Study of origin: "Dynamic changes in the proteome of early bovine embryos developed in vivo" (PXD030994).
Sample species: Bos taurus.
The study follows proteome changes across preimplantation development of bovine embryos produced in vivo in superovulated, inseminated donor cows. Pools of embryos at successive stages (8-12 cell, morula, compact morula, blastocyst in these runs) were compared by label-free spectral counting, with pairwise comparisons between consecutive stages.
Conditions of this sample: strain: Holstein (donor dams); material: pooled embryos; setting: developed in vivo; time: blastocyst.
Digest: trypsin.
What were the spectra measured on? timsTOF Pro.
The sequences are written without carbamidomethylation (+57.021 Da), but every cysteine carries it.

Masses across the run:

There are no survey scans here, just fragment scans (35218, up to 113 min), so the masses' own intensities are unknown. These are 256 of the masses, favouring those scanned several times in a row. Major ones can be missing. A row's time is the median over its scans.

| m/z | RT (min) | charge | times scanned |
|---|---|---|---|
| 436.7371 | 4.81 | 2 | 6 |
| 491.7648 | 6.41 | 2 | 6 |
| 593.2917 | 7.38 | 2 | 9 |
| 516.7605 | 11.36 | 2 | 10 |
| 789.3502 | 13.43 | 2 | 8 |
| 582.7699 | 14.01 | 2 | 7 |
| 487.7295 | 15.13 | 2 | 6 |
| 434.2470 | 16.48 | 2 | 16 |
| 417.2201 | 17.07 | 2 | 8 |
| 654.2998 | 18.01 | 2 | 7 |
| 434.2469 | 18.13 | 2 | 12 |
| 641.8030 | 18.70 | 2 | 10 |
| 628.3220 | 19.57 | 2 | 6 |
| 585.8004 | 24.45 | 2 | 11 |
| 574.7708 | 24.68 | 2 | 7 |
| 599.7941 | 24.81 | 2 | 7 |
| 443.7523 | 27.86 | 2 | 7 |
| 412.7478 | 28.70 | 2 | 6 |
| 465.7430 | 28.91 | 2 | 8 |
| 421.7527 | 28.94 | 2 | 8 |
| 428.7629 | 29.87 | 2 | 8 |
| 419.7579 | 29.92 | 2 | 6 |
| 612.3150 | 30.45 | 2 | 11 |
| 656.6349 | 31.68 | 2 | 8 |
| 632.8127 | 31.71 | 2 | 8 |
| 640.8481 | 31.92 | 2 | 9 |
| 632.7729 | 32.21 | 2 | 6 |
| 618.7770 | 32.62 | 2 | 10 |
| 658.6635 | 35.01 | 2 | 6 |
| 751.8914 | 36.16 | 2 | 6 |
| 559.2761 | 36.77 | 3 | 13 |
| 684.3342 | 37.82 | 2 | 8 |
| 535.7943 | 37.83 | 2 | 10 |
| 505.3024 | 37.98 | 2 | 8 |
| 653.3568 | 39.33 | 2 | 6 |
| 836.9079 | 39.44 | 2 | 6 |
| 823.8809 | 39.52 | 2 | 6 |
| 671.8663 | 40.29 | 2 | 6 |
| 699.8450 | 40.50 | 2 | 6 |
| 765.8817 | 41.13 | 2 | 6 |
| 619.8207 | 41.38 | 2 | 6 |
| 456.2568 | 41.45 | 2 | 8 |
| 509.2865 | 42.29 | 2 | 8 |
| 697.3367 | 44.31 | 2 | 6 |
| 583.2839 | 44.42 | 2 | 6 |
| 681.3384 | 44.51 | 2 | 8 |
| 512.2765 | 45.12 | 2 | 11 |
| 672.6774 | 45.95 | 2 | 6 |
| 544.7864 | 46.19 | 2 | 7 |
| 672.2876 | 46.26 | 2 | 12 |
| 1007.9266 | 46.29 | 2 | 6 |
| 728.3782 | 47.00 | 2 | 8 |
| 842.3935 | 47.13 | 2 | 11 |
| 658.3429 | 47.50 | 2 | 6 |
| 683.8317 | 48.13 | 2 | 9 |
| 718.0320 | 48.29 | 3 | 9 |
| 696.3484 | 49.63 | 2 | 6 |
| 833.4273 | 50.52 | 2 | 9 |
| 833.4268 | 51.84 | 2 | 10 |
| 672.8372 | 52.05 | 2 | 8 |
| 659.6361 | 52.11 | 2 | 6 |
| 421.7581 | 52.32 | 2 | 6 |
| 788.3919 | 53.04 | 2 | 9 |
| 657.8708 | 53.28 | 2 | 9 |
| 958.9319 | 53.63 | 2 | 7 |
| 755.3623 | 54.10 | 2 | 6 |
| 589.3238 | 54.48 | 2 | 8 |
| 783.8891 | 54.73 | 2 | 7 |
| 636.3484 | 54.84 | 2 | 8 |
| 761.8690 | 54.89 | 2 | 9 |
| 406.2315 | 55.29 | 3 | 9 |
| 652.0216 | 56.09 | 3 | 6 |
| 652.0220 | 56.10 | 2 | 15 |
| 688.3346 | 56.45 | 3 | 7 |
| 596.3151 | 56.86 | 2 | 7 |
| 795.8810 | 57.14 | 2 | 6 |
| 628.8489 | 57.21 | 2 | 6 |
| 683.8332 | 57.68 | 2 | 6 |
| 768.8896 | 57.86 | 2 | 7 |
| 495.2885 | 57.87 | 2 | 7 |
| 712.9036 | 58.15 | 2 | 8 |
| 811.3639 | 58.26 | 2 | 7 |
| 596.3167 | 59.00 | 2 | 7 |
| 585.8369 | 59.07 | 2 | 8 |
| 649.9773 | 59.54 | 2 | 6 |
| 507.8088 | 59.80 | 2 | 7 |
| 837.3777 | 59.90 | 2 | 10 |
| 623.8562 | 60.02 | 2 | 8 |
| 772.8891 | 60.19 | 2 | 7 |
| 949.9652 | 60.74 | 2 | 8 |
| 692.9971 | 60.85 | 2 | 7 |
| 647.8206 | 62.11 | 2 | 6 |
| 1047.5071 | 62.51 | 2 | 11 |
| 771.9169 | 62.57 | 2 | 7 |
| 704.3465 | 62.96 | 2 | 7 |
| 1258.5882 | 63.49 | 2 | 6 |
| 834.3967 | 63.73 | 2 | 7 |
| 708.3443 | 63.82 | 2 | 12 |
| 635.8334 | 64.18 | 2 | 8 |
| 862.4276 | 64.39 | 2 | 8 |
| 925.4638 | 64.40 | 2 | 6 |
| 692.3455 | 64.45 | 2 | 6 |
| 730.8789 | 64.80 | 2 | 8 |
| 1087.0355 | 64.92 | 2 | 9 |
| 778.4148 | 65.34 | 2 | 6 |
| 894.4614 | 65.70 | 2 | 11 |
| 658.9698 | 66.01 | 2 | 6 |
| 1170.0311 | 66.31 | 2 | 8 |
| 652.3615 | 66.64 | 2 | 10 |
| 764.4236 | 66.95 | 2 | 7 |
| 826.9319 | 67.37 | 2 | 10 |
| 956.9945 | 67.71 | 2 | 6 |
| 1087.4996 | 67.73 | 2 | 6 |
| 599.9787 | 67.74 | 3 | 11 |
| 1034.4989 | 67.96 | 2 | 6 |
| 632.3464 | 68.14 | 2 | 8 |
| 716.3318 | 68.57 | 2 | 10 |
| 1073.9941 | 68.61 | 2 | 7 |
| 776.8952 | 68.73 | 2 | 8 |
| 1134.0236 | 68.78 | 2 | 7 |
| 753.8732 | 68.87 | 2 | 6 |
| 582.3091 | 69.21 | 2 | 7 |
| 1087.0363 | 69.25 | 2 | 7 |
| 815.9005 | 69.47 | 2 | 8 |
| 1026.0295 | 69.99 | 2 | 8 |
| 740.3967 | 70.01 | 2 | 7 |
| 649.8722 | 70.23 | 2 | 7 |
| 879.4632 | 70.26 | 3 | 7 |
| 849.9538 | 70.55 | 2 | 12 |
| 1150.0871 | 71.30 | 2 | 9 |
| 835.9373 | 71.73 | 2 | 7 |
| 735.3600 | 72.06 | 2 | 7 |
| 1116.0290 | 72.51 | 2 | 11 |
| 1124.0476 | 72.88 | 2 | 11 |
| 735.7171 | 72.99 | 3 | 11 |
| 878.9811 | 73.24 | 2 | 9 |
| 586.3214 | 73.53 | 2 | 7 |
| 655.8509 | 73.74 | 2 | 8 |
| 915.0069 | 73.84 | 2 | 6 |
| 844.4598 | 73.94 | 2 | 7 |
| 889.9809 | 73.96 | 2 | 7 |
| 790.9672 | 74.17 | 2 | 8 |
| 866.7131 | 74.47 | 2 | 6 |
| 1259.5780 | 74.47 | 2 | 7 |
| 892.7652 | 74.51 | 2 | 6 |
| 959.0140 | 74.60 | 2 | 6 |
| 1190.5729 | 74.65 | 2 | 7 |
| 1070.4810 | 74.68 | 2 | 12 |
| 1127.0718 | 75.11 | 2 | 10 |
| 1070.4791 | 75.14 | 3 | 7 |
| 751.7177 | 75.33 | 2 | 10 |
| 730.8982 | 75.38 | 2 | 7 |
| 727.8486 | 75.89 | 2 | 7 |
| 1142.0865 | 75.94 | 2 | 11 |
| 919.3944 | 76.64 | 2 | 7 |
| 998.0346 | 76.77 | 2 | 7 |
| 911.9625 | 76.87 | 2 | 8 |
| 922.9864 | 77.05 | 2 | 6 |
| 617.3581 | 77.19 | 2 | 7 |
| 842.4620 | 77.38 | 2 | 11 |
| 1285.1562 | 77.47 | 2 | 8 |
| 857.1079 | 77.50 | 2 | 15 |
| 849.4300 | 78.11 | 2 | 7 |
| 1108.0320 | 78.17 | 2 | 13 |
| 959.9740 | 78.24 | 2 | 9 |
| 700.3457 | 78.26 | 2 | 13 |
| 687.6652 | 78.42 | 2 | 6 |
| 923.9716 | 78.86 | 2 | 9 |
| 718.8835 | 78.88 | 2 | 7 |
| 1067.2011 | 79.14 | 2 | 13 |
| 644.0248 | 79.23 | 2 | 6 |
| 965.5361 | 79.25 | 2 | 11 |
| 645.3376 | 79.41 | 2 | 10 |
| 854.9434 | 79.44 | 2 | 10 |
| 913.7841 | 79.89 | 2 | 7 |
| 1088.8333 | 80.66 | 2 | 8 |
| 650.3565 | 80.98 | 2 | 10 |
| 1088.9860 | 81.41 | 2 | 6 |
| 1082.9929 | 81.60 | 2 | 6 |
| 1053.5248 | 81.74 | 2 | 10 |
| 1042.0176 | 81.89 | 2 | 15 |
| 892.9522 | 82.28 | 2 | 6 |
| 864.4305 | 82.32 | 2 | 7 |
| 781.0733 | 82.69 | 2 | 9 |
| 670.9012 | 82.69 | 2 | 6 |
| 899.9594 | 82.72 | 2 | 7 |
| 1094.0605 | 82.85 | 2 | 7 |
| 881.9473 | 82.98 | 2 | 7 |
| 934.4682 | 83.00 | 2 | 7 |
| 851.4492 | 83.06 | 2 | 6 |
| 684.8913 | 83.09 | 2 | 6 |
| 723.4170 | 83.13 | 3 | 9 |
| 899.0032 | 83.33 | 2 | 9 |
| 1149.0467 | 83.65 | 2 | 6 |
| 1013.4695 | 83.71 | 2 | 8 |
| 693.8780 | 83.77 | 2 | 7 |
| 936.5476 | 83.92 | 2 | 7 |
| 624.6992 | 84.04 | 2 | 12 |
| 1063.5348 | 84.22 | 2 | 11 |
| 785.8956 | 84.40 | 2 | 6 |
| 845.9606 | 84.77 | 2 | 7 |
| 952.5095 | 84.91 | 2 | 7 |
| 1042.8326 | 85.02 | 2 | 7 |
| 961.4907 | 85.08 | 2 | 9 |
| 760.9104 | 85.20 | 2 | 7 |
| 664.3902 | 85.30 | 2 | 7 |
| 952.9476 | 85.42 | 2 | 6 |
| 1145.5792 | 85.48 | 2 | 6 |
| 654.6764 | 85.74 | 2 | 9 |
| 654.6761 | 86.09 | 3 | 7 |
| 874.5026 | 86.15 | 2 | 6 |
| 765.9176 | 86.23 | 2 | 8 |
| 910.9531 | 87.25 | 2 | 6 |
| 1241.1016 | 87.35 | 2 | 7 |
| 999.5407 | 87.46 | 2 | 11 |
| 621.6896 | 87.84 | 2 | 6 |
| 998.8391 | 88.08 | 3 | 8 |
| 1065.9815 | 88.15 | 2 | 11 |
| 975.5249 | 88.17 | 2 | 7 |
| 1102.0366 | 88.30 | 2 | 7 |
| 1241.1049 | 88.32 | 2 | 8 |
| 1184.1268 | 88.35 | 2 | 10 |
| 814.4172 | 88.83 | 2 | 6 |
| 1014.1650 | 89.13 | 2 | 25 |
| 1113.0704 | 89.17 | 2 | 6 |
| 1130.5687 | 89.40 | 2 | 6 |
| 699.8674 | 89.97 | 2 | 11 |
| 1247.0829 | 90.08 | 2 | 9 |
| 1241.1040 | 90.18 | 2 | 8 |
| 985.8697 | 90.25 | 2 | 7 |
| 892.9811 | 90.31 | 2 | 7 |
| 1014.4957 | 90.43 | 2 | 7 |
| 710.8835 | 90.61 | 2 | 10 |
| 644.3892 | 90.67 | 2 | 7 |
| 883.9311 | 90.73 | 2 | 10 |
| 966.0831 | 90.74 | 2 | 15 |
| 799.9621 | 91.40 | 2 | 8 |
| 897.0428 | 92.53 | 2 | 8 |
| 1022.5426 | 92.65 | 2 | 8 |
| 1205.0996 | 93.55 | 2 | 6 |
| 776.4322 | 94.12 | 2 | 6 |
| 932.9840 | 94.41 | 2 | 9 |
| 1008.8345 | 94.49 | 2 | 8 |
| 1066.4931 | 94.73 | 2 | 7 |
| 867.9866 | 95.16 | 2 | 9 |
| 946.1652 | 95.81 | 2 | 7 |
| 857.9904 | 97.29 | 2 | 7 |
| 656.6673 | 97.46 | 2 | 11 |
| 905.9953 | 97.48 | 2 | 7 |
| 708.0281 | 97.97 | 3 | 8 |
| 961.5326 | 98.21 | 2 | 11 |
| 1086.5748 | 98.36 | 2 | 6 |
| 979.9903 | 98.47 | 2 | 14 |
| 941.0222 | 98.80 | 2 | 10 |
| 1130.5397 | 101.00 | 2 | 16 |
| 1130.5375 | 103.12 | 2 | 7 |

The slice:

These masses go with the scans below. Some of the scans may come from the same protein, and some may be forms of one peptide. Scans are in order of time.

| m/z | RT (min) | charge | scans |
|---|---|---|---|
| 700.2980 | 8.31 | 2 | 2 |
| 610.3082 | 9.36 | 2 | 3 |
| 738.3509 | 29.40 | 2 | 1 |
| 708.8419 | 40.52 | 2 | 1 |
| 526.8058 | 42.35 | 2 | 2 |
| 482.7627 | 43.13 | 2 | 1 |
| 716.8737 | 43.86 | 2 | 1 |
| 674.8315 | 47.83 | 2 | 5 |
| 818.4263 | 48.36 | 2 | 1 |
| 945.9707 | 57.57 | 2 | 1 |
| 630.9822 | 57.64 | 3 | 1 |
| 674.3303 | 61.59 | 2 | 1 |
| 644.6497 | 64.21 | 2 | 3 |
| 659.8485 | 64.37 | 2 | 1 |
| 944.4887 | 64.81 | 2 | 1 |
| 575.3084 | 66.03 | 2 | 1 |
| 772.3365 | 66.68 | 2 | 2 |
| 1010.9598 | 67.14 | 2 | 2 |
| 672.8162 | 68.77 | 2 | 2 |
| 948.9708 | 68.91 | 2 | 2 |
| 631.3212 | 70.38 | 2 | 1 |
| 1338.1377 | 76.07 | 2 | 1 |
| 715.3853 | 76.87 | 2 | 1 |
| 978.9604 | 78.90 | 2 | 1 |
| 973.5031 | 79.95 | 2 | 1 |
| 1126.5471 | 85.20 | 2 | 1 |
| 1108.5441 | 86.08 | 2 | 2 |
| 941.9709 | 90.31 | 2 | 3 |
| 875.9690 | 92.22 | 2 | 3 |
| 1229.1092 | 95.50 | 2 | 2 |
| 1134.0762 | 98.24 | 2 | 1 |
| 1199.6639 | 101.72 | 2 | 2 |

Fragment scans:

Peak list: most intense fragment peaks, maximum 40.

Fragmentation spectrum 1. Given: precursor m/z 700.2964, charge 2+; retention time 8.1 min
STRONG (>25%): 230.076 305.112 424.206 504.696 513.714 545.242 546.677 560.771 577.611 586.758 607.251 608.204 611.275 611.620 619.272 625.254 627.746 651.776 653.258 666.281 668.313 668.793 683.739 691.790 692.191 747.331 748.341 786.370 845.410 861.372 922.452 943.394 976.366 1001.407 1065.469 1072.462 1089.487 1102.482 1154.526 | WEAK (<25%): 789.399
Proposed sequence: YM(ox)VENHGENYK
ID confidence: 90%
Protein: Nucleolar protein 16 (NOP16, Q5E996)
What each peak is:
m/z 424.206: y3
m/z 545.242: y9 2+
m/z 625.254: a5
m/z 653.258: b5
m/z 747.331: y6
m/z 861.372: y7
m/z 976.366: b8
m/z 1072.462: y9-NH3
m/z 1089.487: y9

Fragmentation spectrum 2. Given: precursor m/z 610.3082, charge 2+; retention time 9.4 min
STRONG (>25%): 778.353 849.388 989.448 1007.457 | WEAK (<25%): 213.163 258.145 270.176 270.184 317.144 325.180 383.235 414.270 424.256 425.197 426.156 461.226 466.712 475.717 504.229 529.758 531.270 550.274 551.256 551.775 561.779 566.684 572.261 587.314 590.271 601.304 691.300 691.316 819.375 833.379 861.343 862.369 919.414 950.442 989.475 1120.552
Proposed sequence: VLGTASTEEGQK
ID confidence: 99%
Protein: Zeta-crystallin (CRYZ, O97764)
What each peak is:
m/z 213.163: b2
m/z 258.145: y2-NH3
m/z 270.184: b3
m/z 317.144: internal-GTAS
m/z 424.256: b5-H2O
m/z 425.197: y8 2+
m/z 461.226: y4
m/z 466.712: y9-H2O 2+
m/z 475.717: y9 2+
m/z 504.229: y10 2+
m/z 551.775: y11-H2O 2+
m/z 572.261: y5-H2O
m/z 590.271: y5
m/z 601.304: precursor-H2O 2+
m/z 691.316: y6
m/z 778.353: y7
m/z 849.388: y8
m/z 950.442: y9
m/z 989.448: y10-H2O
m/z 1007.457: y10
m/z 1120.552: y11

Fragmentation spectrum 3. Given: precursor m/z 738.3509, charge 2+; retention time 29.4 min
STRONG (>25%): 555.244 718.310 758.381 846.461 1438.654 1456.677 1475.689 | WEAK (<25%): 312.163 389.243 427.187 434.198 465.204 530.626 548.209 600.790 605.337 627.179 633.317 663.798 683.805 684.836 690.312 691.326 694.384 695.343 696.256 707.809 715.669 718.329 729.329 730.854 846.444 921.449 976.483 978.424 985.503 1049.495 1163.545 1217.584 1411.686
Proposed sequence: SPQNQYPPELM(ox)R
ID confidence: 90%
Protein: DNA replication licensing factor MCM7 (MCM7, Q3ZBH9)
What each peak is:
m/z 427.187: b4
m/z 555.244: b5
m/z 690.312: a6
m/z 694.384: y6-CH4SO
m/z 718.310: b6
m/z 729.329: precursor-H2O 2+
m/z 758.381: y6
m/z 921.449: y7
m/z 985.503: y8-CH4SO
m/z 1049.495: y8
m/z 1163.545: y9
m/z 1475.689: precursor

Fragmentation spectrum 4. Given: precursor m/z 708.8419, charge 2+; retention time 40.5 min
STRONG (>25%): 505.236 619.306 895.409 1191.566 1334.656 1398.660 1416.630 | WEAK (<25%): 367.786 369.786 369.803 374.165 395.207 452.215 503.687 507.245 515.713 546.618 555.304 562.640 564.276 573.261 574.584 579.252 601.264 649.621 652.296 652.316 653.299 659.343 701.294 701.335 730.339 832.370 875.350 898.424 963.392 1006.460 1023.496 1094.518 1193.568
Proposed sequence: QPPAQFEPLDM(ox)K
ID confidence: 90%
Protein: DNA replication licensing factor MCM7 (MCM7, Q3ZBH9)
What each peak is:
m/z 505.236: b5-NH3
m/z 573.261: internal-PAQFE
m/z 619.306: y5
m/z 652.316: b6-NH3
m/z 730.339: y6-H2O
m/z 895.409: y7
m/z 1006.460: y8-NH3
m/z 1023.496: y8
m/z 1094.518: y9
m/z 1191.566: y10

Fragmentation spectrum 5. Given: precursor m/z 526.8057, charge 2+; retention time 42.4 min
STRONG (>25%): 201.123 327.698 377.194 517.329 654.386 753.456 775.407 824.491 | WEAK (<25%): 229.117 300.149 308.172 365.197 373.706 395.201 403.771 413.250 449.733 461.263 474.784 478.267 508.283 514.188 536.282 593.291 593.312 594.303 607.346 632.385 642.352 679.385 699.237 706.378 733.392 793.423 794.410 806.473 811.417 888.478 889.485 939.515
Proposed sequence: DLAVHGISIK
ID confidence: 99%
Protein: Cysteine--tRNA ligase, mitochondrial (CARS2, Q2KIF8)
What each peak is:
m/z 201.123: a2
m/z 229.117: b2
m/z 300.149: b3
m/z 308.172: internal-AVH
m/z 327.698: y6 2+
m/z 395.201: internal-HGIS
m/z 508.283: a5
m/z 517.329: y5
m/z 536.282: b5
m/z 593.312: b6
m/z 654.386: y6
m/z 706.378: b7
m/z 753.456: y7
m/z 775.407: b8-H2O
m/z 793.423: b8
m/z 806.473: y8-H2O
m/z 824.491: y8
m/z 888.478: b9-H2O

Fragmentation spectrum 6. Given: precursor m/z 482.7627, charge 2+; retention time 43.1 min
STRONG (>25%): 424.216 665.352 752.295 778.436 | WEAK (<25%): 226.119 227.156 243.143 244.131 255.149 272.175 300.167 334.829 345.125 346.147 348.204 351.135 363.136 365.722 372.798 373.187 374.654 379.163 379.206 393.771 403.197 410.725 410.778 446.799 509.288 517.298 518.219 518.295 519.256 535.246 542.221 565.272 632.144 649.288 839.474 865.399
Proposed sequence: WIIQYNK
ID confidence: 85%
Other contenders: another sequence or form - 15%
Protein: C-1-tetrahydrofolate synthase, cytoplasmic (MTHFD1, A4FUD0)
What each peak is:
m/z 243.143: y2-H2O
m/z 244.131: y2-NH3
m/z 272.175: a2
m/z 300.167: b2
m/z 424.216: y3
m/z 518.295: internal-IIQY
m/z 519.256: internal-IQYN
m/z 535.246: y4-NH3
m/z 665.352: y5
m/z 778.436: y6

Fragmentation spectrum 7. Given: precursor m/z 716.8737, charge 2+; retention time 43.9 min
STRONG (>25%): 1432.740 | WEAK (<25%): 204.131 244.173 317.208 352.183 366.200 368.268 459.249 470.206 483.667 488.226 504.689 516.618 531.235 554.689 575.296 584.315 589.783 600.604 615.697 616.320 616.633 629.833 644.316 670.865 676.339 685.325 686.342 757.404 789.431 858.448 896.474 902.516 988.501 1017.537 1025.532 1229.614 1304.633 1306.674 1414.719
Proposed sequence: KADTDLLTEEIGK
ID confidence: 99%
Protein: Sorting nexin 7 (SNX7, F2Z4F6)
What each peak is:
m/z 204.131: y2
m/z 531.235: b5
m/z 575.296: y5
m/z 616.320: a6
m/z 644.316: b6
m/z 676.339: y6
m/z 757.404: b7
m/z 789.431: y7
m/z 858.448: b8
m/z 902.516: y8
m/z 1017.537: y9
m/z 1229.614: b11
m/z 1304.633: y12
m/z 1432.740: precursor

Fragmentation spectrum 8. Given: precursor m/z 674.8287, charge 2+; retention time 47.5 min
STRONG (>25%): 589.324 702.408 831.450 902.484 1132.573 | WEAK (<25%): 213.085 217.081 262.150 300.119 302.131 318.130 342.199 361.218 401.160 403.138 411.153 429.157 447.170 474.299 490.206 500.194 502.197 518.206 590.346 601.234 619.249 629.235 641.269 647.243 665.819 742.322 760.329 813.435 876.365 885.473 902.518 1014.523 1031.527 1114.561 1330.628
Proposed sequence: TDTEAELDLVSR
ID confidence: 99%
Protein: C-1-tetrahydrofolate synthase, cytoplasmic (MTHFD1, A4FUD0)
What each peak is:
m/z 217.081: b2
m/z 262.150: y2
m/z 300.119: b3-H2O
m/z 302.131: internal-TEA
m/z 318.130: b3
m/z 342.199: internal-LDL
m/z 361.218: y3
m/z 429.157: b4-H2O
m/z 447.170: b4
m/z 474.299: y4
m/z 490.206: a5
m/z 500.194: b5-H2O
m/z 518.206: b5
m/z 589.324: y5
m/z 619.249: a6
m/z 629.235: b6-H2O
m/z 647.243: b6
m/z 665.819: precursor-H2O 2+
m/z 702.408: y6
m/z 742.322: b7-H2O
m/z 760.329: b7
m/z 813.435: y7-H2O
m/z 831.450: y7
m/z 885.473: y8-NH3
m/z 902.484: y8
m/z 1031.527: y9
m/z 1114.561: y10-H2O
m/z 1132.573: y10

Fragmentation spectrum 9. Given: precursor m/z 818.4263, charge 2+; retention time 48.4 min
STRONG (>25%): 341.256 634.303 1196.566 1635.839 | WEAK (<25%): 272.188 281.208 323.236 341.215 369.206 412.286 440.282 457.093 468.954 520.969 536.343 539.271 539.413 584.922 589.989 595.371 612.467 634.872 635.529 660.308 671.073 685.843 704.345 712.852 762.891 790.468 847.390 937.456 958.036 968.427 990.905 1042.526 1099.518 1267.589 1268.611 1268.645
Proposed sequence: LVGVAPGPVGEPVDSDK
ID confidence: 90%
Protein: Cysteine--tRNA ligase, mitochondrial (CARS2, Q2KIF8)
What each peak is:
m/z 412.286: a5
m/z 440.282: b5
m/z 634.303: y13 2+
m/z 660.308: y6
m/z 790.468: b9
m/z 1099.518: y11
m/z 1196.566: y12
m/z 1267.589: y13
m/z 1635.839: precursor

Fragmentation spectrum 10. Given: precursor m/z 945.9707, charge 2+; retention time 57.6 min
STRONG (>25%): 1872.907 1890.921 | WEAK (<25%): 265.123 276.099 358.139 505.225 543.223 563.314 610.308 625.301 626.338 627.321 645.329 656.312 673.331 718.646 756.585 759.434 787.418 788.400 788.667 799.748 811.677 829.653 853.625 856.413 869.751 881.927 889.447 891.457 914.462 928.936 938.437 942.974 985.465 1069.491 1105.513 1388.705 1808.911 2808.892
Proposed sequence: QM(ox)VQGLLSETYLEAHR
ID confidence: 90%
Protein: DNA replication licensing factor MCM7 (MCM7, Q3ZBH9)
What each peak is:
m/z 276.099: b2
m/z 358.139: b3-NH3
m/z 543.223: b5-NH3
m/z 645.329: a6
m/z 656.312: b6-NH3
m/z 673.331: b6
m/z 788.400: y6
m/z 856.413: b8-NH3
m/z 881.927: y15 2+
m/z 889.447: y7
m/z 985.465: b9-NH3
m/z 1105.513: y9
m/z 1388.705: y12
m/z 1890.921: precursor

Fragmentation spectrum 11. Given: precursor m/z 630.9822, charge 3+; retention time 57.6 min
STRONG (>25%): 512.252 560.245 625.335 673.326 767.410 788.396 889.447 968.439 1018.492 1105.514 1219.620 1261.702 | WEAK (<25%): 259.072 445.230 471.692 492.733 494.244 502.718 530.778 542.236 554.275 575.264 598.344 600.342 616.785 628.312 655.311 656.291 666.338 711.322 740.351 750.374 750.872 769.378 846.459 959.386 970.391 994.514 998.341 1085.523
The same neutral mass as scan 10, in a different charge state and at about the same time. The peaks in common include that scan's b6, y6, y7 and y9.
Proposed sequence: QM(ox)VQGLLSETYLEAHR
ID confidence: 99%
Protein: DNA replication licensing factor MCM7 (MCM7, Q3ZBH9)
What each peak is:
m/z 259.072: b2-NH3
m/z 445.230: y7 2+
m/z 494.244: y4-H2O
m/z 512.252: y4
m/z 542.236: b5-H2O
m/z 560.245: b5
m/z 625.335: y5
m/z 655.311: b6-H2O
m/z 666.338: y11 2+
m/z 673.326: b6
m/z 750.374: y13-NH3 2+
m/z 750.872: y13-NH3 2+ isotope
m/z 769.378: b7-NH3
m/z 788.396: y6
m/z 889.447: y7
m/z 1018.492: y8
m/z 1085.523: b10-H2O
m/z 1105.514: y9

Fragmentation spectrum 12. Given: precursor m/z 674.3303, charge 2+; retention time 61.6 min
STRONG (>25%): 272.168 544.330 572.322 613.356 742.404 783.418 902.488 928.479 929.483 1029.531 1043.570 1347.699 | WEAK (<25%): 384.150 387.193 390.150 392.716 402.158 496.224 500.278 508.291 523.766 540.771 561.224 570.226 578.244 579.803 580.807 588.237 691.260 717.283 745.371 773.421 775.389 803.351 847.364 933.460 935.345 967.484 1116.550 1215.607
Proposed sequence: SGSSTWELLDPR
ID confidence: 99%
Protein: Cysteine--tRNA ligase, mitochondrial (CARS2, Q2KIF8)
What each peak is:
m/z 272.168: y2
m/z 387.193: y3
m/z 402.158: b5-H2O
m/z 500.278: y4
m/z 588.237: b6-H2O
m/z 613.356: y5
m/z 717.283: b7-H2O
m/z 742.404: y6
m/z 928.479: y7
m/z 1029.531: y8
m/z 1116.550: y9

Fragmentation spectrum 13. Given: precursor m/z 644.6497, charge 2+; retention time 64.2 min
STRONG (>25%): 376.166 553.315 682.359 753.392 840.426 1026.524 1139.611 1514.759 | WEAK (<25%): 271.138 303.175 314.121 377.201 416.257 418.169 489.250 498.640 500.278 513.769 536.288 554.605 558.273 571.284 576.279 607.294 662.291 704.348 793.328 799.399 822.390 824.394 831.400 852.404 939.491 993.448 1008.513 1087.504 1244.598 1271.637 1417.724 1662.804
Proposed sequence: none found

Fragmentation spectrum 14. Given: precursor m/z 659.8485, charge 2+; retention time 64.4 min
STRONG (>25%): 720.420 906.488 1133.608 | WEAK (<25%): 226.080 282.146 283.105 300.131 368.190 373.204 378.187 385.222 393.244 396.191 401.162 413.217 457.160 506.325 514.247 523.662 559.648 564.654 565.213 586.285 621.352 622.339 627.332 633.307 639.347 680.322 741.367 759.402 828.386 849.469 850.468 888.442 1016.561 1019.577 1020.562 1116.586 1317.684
Proposed sequence: GQNLGEVDIFVK
ID confidence: 99%
Protein: InaD-like protein (PATJ, A0A3Q1MW68)
What each peak is:
m/z 283.105: b3-NH3
m/z 300.131: b3
m/z 393.244: y3
m/z 396.191: b4-NH3
m/z 401.162: internal-GEVD
m/z 413.217: b4
m/z 506.325: y4
m/z 621.352: y5
m/z 622.339: y11-H2O 2+
m/z 680.322: b7-H2O
m/z 720.420: y6
m/z 849.469: y7
m/z 906.488: y8
m/z 1019.577: y9
m/z 1116.586: y10-NH3
m/z 1133.608: y10

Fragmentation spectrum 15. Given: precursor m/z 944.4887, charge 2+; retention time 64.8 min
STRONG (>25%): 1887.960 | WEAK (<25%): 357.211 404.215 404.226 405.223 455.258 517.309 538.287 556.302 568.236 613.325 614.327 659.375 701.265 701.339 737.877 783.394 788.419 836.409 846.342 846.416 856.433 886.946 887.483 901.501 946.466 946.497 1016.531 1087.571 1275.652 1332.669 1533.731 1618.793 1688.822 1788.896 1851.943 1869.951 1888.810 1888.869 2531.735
Proposed sequence: VVAQGTGSTADLEAALSAAR
ID confidence: 99%
Protein: Alanine--tRNA ligase (AARS2, A0AAA9SW81)
What each peak is:
m/z 404.226: y4
m/z 455.258: b5
m/z 517.309: y5
m/z 538.287: b6-H2O
m/z 556.302: b6
m/z 613.325: b7
m/z 659.375: y7
m/z 783.394: b9-H2O
m/z 788.419: y8
m/z 836.409: y18-H2O 2+
m/z 901.501: y9
m/z 1016.531: y10
m/z 1087.571: y11
m/z 1275.652: y13
m/z 1332.669: y14
m/z 1618.793: y17
m/z 1788.896: y19
m/z 1887.960: precursor

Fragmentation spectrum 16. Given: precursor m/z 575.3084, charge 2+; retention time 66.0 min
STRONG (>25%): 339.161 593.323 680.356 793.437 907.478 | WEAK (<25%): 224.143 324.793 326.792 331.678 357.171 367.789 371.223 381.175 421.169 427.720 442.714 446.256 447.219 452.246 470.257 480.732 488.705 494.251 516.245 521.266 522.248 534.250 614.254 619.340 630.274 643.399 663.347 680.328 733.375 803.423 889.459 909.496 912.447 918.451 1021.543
Proposed sequence: ELNLSFGEIK
ID confidence: 99%
Protein: Ran GTPase-activating protein 1 (RANGAP1, A0A3Q1NF03)
What each peak is:
m/z 331.678: y6-H2O 2+
m/z 339.161: b3-H2O
m/z 357.171: b3
m/z 371.223: y3-H2O
m/z 421.169: internal-SFGE
m/z 446.256: y4
m/z 447.219: internal-FGEI
m/z 452.246: b4-H2O
m/z 470.257: b4
m/z 593.323: y5
m/z 680.356: y6
m/z 793.437: y7
m/z 907.478: y8

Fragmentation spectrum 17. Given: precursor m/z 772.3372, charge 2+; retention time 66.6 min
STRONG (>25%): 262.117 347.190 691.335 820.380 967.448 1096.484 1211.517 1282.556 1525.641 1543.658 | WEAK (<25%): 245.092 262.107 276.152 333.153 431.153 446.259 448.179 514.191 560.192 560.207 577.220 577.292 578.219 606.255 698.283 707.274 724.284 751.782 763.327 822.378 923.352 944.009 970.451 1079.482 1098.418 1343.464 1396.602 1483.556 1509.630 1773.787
Proposed sequence: FNADEFENMVAEK
ID confidence: 99%
Protein: Large ribosomal subunit protein uL16 (RPL10, Q9XSI3)
What each peak is:
m/z 245.092: b2-NH3
m/z 262.117: b2
m/z 276.152: y2
m/z 333.153: b3
m/z 347.190: y3
m/z 431.153: b4-NH3
m/z 446.259: y4
m/z 448.179: b4
m/z 560.192: b5-NH3
m/z 577.220: b5
m/z 577.292: y5
m/z 606.255: y10 2+
m/z 691.335: y6
m/z 707.274: b6-NH3
m/z 724.284: b6
m/z 763.327: precursor-H2O 2+
m/z 820.380: y7
m/z 967.448: y8
m/z 1079.482: y9-NH3
m/z 1096.484: y9
m/z 1098.418: b9
m/z 1211.517: y10
m/z 1282.556: y11
m/z 1396.602: y12
m/z 1543.658: precursor

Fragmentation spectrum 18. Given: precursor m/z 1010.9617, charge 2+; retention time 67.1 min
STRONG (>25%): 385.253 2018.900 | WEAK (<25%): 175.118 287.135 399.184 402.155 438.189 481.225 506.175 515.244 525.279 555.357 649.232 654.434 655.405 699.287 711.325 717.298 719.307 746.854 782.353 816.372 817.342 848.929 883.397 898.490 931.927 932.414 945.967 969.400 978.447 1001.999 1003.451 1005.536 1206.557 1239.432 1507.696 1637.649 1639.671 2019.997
Proposed sequence: SAQDLSDVCM(ox)DEVGIPLR
ID confidence: 99%
Protein: Sorbin and SH3 domain containing 1 (SORBS1, A0A3Q1LRD5)
What each peak is:
m/z 175.118: y1
m/z 287.135: b3
m/z 385.253: y3
m/z 402.155: b4
m/z 515.244: b5
m/z 555.357: y5
m/z 654.434: y6
m/z 699.287: b7-H2O
m/z 717.298: b7
m/z 816.372: b8
m/z 898.490: y8
m/z 931.927: y16 2+

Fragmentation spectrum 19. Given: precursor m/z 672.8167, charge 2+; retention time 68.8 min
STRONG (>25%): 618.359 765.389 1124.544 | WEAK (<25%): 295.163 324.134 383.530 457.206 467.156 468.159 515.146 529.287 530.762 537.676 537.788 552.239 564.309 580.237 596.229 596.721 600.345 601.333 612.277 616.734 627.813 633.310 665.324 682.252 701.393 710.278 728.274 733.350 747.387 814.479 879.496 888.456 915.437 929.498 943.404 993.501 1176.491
Proposed sequence: GYMDLM(ox)PFINK
ID confidence: 99%
Protein: Thioredoxin-like protein 1 (TXNL1, A0AAA9SQ31)
What each peak is:
m/z 324.134: a3
m/z 467.156: b4
m/z 580.237: b5
m/z 601.333: y5-NH3
m/z 618.359: y5
m/z 701.393: y6-CH4SO
m/z 765.389: y6
m/z 814.479: y7-CH4SO
m/z 929.498: y8-CH4SO
m/z 993.501: y8
m/z 1124.544: y9

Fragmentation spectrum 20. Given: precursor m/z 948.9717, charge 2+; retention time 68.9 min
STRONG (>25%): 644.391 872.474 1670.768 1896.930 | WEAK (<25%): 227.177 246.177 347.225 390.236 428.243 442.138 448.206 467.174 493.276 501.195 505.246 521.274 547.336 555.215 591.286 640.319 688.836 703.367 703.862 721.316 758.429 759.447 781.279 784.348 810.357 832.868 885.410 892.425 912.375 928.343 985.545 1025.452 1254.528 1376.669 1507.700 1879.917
Proposed sequence: ILYMM(ox)DEINNPSLTVK
ID confidence: 99%
Protein: Cytochrome c oxidase subunit 2 (MT-CO2, P68530)
What each peak is:
m/z 227.177: b2
m/z 246.177: y2
m/z 347.225: y3
m/z 390.236: b3
m/z 493.276: y9 2+
m/z 521.274: b4
m/z 547.336: y5
m/z 644.391: y6
m/z 688.836: y12 2+
m/z 758.429: y7
m/z 872.474: y8
m/z 892.425: y15 2+
m/z 912.375: b7
m/z 985.545: y9
m/z 1025.452: b8
m/z 1376.669: y12
m/z 1507.700: y13
m/z 1670.768: y14
m/z 1896.930: precursor

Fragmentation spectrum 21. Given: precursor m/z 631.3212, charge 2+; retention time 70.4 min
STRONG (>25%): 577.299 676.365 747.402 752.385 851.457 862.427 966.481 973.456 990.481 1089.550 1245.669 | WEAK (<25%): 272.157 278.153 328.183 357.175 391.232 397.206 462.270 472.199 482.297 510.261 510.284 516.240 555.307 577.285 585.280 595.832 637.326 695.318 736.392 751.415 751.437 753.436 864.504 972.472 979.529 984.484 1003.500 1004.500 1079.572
Proposed sequence: TAVQDAVDALMK
ID confidence: 99%
Protein: Ran GTPase-activating protein 1 (RANGAP1, A0A3Q1NF03)
What each peak is:
m/z 272.157: b3
m/z 278.153: y2
m/z 357.175: internal-AVDA
m/z 391.232: y3
m/z 462.270: y4
m/z 577.299: y5
m/z 676.365: y6
m/z 747.402: y7
m/z 862.427: y8
m/z 966.481: b10-H2O
m/z 972.472: y9-H2O
m/z 973.456: y9-NH3
m/z 984.484: b10
m/z 990.481: y9
m/z 1089.550: y10

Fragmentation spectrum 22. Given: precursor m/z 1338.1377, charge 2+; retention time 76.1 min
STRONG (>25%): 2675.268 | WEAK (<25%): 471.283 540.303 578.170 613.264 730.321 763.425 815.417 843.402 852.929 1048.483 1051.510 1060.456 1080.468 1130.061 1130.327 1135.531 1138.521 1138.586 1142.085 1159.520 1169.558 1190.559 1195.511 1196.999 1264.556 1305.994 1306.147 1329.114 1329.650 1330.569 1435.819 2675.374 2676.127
Proposed sequence: LTSDPTDIPVVCLESDNGNIM(ox)IQK
ID confidence: 60%
Other contenders: another sequence or form - 40%
Protein: Ragulator complex protein LAMTOR5 (LAMTOR5, Q3SZ68), if the peptide is right
What each peak is:
m/z 730.321: b7
m/z 843.402: b8
m/z 1135.531: y10
m/z 1138.586: b11
m/z 1264.556: y11
m/z 1329.114: precursor-H2O 2+
m/z 2675.268: precursor

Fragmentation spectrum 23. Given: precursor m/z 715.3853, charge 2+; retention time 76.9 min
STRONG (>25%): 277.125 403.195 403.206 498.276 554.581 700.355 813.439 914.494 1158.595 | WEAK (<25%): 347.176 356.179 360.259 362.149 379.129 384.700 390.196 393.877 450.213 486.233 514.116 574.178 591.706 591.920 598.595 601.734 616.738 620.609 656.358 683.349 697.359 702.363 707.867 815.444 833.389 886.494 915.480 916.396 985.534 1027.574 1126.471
Proposed sequence: LSAMLTLPEDLAR
ID confidence: 90%
Protein: [Pyruvate dehydrogenase [acetyl-transferring]]-phosphatase 2, mitochondrial (PDP2, G3N1T9)
What each peak is:
m/z 403.206: b4
m/z 498.276: b5-H2O
m/z 683.349: y6-NH3
m/z 700.355: y6
m/z 813.439: y7
m/z 914.494: y8
m/z 1027.574: y9

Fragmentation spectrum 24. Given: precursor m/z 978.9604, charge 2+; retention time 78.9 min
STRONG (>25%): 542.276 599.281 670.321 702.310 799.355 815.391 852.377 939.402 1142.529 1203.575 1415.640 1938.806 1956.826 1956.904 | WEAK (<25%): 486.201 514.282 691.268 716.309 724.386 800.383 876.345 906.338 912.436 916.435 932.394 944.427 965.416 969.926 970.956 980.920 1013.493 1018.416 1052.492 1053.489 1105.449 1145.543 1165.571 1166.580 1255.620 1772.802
Proposed sequence: ALEEVCIETIEAGFM(ox)TK
ID confidence: 99%
Protein: Isocitrate dehydrogenase [NADP] cytoplasmic (IDH1, Q9XSG3)
What each peak is:
m/z 514.282: a5
m/z 542.276: b5
m/z 599.281: y5
m/z 670.321: y6
m/z 702.310: b6
m/z 799.355: y7
m/z 815.391: b7
m/z 912.436: y8
m/z 916.435: a8
m/z 944.427: b8
m/z 1013.493: y9
m/z 1142.529: y10
m/z 1255.620: y11
m/z 1415.640: y12
m/z 1772.802: y15
m/z 1956.904: precursor

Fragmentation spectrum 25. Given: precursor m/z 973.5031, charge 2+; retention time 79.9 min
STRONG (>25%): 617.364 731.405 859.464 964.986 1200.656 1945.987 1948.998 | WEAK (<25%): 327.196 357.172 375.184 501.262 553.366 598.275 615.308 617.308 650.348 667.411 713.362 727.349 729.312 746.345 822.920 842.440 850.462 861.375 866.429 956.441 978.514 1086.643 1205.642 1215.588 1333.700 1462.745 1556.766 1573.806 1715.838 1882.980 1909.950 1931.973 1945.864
Proposed sequence: TISAQNMDILQNPLM(ox)IK
ID confidence: 99%
Protein: Alpha-N-acetylgalactosaminidase (NAGA, Q58DH9)
What each peak is:
m/z 501.262: b5
m/z 553.366: y5-CH4SO
m/z 598.275: b6-NH3
m/z 615.308: b6
m/z 617.364: y5
m/z 667.411: y6-CH4SO
m/z 729.312: b7-NH3
m/z 731.405: y6
m/z 746.345: b7
m/z 822.920: y14 2+
m/z 842.440: y7-NH3
m/z 859.464: y7
m/z 861.375: b8
m/z 866.429: y15 2+
m/z 956.441: b9-H2O
m/z 964.986: precursor-NH3 2+
m/z 1200.656: y10
m/z 1215.588: b11
m/z 1556.766: y13-NH3
m/z 1573.806: y13
m/z 1945.987: precursor

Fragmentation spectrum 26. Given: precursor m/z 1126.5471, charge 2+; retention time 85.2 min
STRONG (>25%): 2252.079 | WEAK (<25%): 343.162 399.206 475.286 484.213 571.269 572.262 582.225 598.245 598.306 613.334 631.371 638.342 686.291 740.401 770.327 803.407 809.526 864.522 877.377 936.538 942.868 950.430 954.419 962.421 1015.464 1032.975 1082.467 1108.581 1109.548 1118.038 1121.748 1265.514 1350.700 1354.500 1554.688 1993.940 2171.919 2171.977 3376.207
Proposed sequence: IQDTNNTDLEEDIIYQLSK
ID confidence: 90%
Protein: WD repeat-containing protein 75 (WDR75, A0A3Q1MDP7)
What each peak is:
m/z 475.286: y4
m/z 572.262: b5
m/z 638.342: y5
m/z 770.327: b7-NH3
m/z 864.522: y7
m/z 1015.464: b9
m/z 1108.581: y9
m/z 1118.038: precursor-NH3 2+
m/z 1350.700: y11
m/z 1993.940: y17-NH3
m/z 2252.079: precursor

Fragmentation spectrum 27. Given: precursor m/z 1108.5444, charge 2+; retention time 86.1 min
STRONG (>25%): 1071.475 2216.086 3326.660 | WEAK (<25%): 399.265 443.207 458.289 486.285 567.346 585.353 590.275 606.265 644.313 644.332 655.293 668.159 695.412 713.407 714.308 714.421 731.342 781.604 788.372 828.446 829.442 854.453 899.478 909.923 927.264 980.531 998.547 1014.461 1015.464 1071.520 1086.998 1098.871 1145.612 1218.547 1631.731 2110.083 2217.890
Proposed sequence: TALLSVGADAVFGPEGSPWEGR
ID confidence: 99%
Protein: Immunoglobulin superfamily member 3 (IGSF3, F1MJ00)
What each peak is:
m/z 399.265: b4
m/z 486.285: b5
m/z 567.346: b6-H2O
m/z 585.353: b6
m/z 644.313: y5
m/z 695.412: b8-H2O
m/z 713.407: b8
m/z 714.308: y6-NH3
m/z 731.342: y6
m/z 788.372: y7
m/z 828.446: b9
m/z 899.478: b10
m/z 980.531: b11-H2O
m/z 998.547: b11
m/z 1014.461: y9
m/z 1015.464: y9 isotope
m/z 1071.475: y10
m/z 1145.612: b12
m/z 1218.547: y11
m/z 1631.731: y16
m/z 2216.086: precursor

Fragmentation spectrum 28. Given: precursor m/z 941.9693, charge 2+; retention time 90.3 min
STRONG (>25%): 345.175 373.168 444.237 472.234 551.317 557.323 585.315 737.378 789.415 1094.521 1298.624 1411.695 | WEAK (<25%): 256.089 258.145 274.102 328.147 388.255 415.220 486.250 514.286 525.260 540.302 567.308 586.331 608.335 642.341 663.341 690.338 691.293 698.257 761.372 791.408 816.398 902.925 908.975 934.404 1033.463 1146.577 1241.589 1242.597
Proposed sequence: ASDVVLGFDELEGYLQK
ID confidence: 99%
Protein: Galactose mutarotase (GALM, Q5EA79)
What each peak is:
m/z 256.089: b3-H2O
m/z 258.145: y2-NH3
m/z 274.102: b3
m/z 345.175: a4
m/z 373.168: b4
m/z 388.255: y3
m/z 472.234: b5
m/z 551.317: y4
m/z 557.323: a6
m/z 567.308: b6-H2O
m/z 585.315: b6
m/z 608.335: y5
m/z 642.341: b7
m/z 737.378: y6
m/z 789.415: b8
m/z 1033.463: b10
m/z 1094.521: y9
m/z 1146.577: b11
m/z 1241.589: y10
m/z 1242.597: y10 isotope
m/z 1298.624: y11
m/z 1411.695: y12

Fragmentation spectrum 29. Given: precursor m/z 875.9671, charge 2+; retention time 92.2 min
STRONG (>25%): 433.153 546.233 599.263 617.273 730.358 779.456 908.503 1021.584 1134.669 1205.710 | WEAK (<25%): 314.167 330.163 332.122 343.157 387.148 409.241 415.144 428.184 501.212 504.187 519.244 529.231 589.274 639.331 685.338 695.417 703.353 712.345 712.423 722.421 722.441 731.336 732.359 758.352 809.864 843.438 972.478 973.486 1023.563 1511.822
Proposed sequence: TDSEIALLEGLTVVYK
ID confidence: 99%
Protein: Coatomer subunit zeta-1 (COPZ1, P35604)
What each peak is:
m/z 314.167: internal-EIA
m/z 330.163: internal-SEI
m/z 409.241: y3
m/z 415.144: b4-H2O
m/z 433.153: b4
m/z 546.233: b5
m/z 589.274: a6
m/z 599.263: b6-H2O
m/z 617.273: b6
m/z 712.345: b7-H2O
m/z 722.441: y6
m/z 730.358: b7
m/z 779.456: y7
m/z 843.438: b8
m/z 908.503: y8
m/z 972.478: b9
m/z 1021.584: y9
m/z 1134.669: y10
m/z 1205.710: y11

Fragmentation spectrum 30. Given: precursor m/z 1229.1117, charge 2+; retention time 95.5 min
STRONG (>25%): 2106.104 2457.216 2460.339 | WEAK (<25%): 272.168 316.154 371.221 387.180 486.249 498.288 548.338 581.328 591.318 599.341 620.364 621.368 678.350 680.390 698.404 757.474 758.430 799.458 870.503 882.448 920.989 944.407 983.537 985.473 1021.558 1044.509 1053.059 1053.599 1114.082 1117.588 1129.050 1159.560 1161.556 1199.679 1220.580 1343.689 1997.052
Proposed sequence: TVDIGIVTAEDALNYGFSGVM(ox)LR
ID confidence: 99%
Protein: NADH dehydrogenase [ubiquinone] iron-sulfur protein 2, mitochondrial (NDUFS2, P17694)
What each peak is:
m/z 316.154: b3
m/z 486.249: b5
m/z 581.328: b6-H2O
m/z 591.318: y5
m/z 599.341: b6
m/z 678.350: y6
m/z 680.390: b7-H2O
m/z 698.404: b7
m/z 799.458: b8
m/z 870.503: b9
m/z 882.448: y8
m/z 1129.050: y21 2+
m/z 1159.560: y10
m/z 1343.689: y12
m/z 2457.216: precursor

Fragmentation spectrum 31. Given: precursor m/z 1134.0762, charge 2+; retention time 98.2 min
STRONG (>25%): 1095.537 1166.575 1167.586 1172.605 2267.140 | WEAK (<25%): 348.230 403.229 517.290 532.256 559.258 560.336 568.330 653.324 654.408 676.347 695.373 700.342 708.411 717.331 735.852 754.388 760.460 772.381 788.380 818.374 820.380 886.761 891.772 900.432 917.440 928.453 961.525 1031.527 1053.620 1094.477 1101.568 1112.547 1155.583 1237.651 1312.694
Proposed sequence: AQM(ox)ALWTVLAAPLFM(ox)STDLR
ID confidence: 90%
Protein: Alpha-N-acetylgalactosaminidase (NAGA, Q58DH9)
What each peak is:
m/z 403.229: y3
m/z 717.331: b6
m/z 818.374: b7
m/z 900.432: b8-NH3
m/z 917.440: b8
m/z 1095.537: y9
m/z 1101.568: b10
m/z 1155.583: b11-NH3
m/z 1166.575: y10
m/z 1167.586: y10 isotope
m/z 1172.605: b11
m/z 2267.140: precursor

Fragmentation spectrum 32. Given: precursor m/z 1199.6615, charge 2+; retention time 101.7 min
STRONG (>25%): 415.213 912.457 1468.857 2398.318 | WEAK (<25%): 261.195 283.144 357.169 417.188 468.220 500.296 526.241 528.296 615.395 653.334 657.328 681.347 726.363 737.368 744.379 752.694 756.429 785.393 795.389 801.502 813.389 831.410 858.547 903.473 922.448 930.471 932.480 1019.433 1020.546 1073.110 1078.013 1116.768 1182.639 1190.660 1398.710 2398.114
Proposed sequence: EITAIESSVPSQLLESVLLELK
ID confidence: 90%
Protein: Nuclear pore complex protein Nup155 (NUP155, A0A3Q1M9F3)
What each peak is:
m/z 415.213: b4
m/z 528.296: b5
m/z 615.395: y5
m/z 657.328: b6
m/z 726.363: b7-H2O
m/z 744.379: b7
m/z 801.502: y7
m/z 813.389: b8-H2O
m/z 831.410: b8
m/z 912.457: b9-H2O
m/z 930.471: b9
m/z 1190.660: precursor-H2O 2+
m/z 1468.857: y13
m/z 2398.318: precursor

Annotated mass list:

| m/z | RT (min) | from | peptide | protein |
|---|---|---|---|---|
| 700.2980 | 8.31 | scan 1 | YM(ox)VENHGENYK | NOP16 |
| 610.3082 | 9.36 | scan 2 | VLGTASTEEGQK | CRYZ |
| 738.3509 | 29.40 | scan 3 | SPQNQYPPELM(ox)R | MCM7 |
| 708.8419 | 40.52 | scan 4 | QPPAQFEPLDM(ox)K | MCM7 |
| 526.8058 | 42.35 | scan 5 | DLAVHGISIK | CARS2 |
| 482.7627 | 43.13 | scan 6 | WIIQYNK | MTHFD1 |
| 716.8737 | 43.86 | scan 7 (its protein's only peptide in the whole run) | KADTDLLTEEIGK | SNX7 (rests on one peptide) |
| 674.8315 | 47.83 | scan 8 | TDTEAELDLVSR | MTHFD1 |
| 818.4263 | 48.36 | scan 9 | LVGVAPGPVGEPVDSDK | CARS2 |
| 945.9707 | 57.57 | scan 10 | QM(ox)VQGLLSETYLEAHR | MCM7 |
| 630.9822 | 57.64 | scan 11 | QM(ox)VQGLLSETYLEAHR | MCM7 |
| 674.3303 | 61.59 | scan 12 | SGSSTWELLDPR | CARS2 |
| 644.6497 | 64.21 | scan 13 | unassigned | - |
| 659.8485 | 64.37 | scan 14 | GQNLGEVDIFVK | PATJ |
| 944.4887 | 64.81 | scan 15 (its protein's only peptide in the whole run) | VVAQGTGSTADLEAALSAAR | AARS2 (rests on one peptide) |
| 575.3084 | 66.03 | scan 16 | ELNLSFGEIK | RANGAP1 |
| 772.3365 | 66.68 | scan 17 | FNADEFENMVAEK | RPL10 |
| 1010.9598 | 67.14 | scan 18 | SAQDLSDVCM(ox)DEVGIPLR | SORBS1 |
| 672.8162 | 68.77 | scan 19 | GYMDLM(ox)PFINK | TXNL1 |
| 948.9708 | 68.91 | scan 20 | ILYMM(ox)DEINNPSLTVK | MT-CO2 |
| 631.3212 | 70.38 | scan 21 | TAVQDAVDALMK | RANGAP1 |
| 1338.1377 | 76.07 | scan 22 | LTSDPTDIPVVCLESDNGNIM(ox)IQK (uncertain) | LAMTOR5, if the peptide is right |
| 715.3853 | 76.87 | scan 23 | LSAMLTLPEDLAR | PDP2 |
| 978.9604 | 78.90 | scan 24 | ALEEVCIETIEAGFM(ox)TK | IDH1 |
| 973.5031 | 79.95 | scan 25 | TISAQNMDILQNPLM(ox)IK | NAGA |
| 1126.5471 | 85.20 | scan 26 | IQDTNNTDLEEDIIYQLSK | WDR75 |
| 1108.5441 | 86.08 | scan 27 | TALLSVGADAVFGPEGSPWEGR | IGSF3 |
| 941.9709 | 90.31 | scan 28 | ASDVVLGFDELEGYLQK | GALM |
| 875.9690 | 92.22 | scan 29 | TDSEIALLEGLTVVYK | COPZ1 |
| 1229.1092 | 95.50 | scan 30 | TVDIGIVTAEDALNYGFSGVM(ox)LR | NDUFS2 |
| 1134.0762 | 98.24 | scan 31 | AQM(ox)ALWTVLAAPLFM(ox)STDLR | NAGA |
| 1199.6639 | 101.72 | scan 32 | EITAIESSVPSQLLESVLLELK | NUP155 |

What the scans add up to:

- Scans 3, 4, 10 and 11: 3 peptides of DNA replication licensing factor MCM7 (MCM7, Q3ZBH9). These scans cover residues 121-132, 287-302 and 546-557 of its 719 residues.
- Scans 5, 9 and 12: 3 peptides of Cysteine--tRNA ligase, mitochondrial (CARS2, Q2KIF8). These scans cover residues 199-215, 524-533 and 536-547 of its 555 residues.
- Scans 6 and 8: 2 peptides of C-1-tetrahydrofolate synthase, cytoplasmic (MTHFD1, A4FUD0). These scans cover residues 303-309 and 761-772 of its 935 residues.
- Scans 16 and 21: 2 peptides of Ran GTPase-activating protein 1 (RANGAP1, A0A3Q1NF03). These scans cover residues 329-338 and 518-529 of its 617 residues.
- Scans 25 and 31: 2 peptides of Alpha-N-acetylgalactosaminidase (NAGA, Q58DH9). These scans cover residues 268-304 of its 411 residues.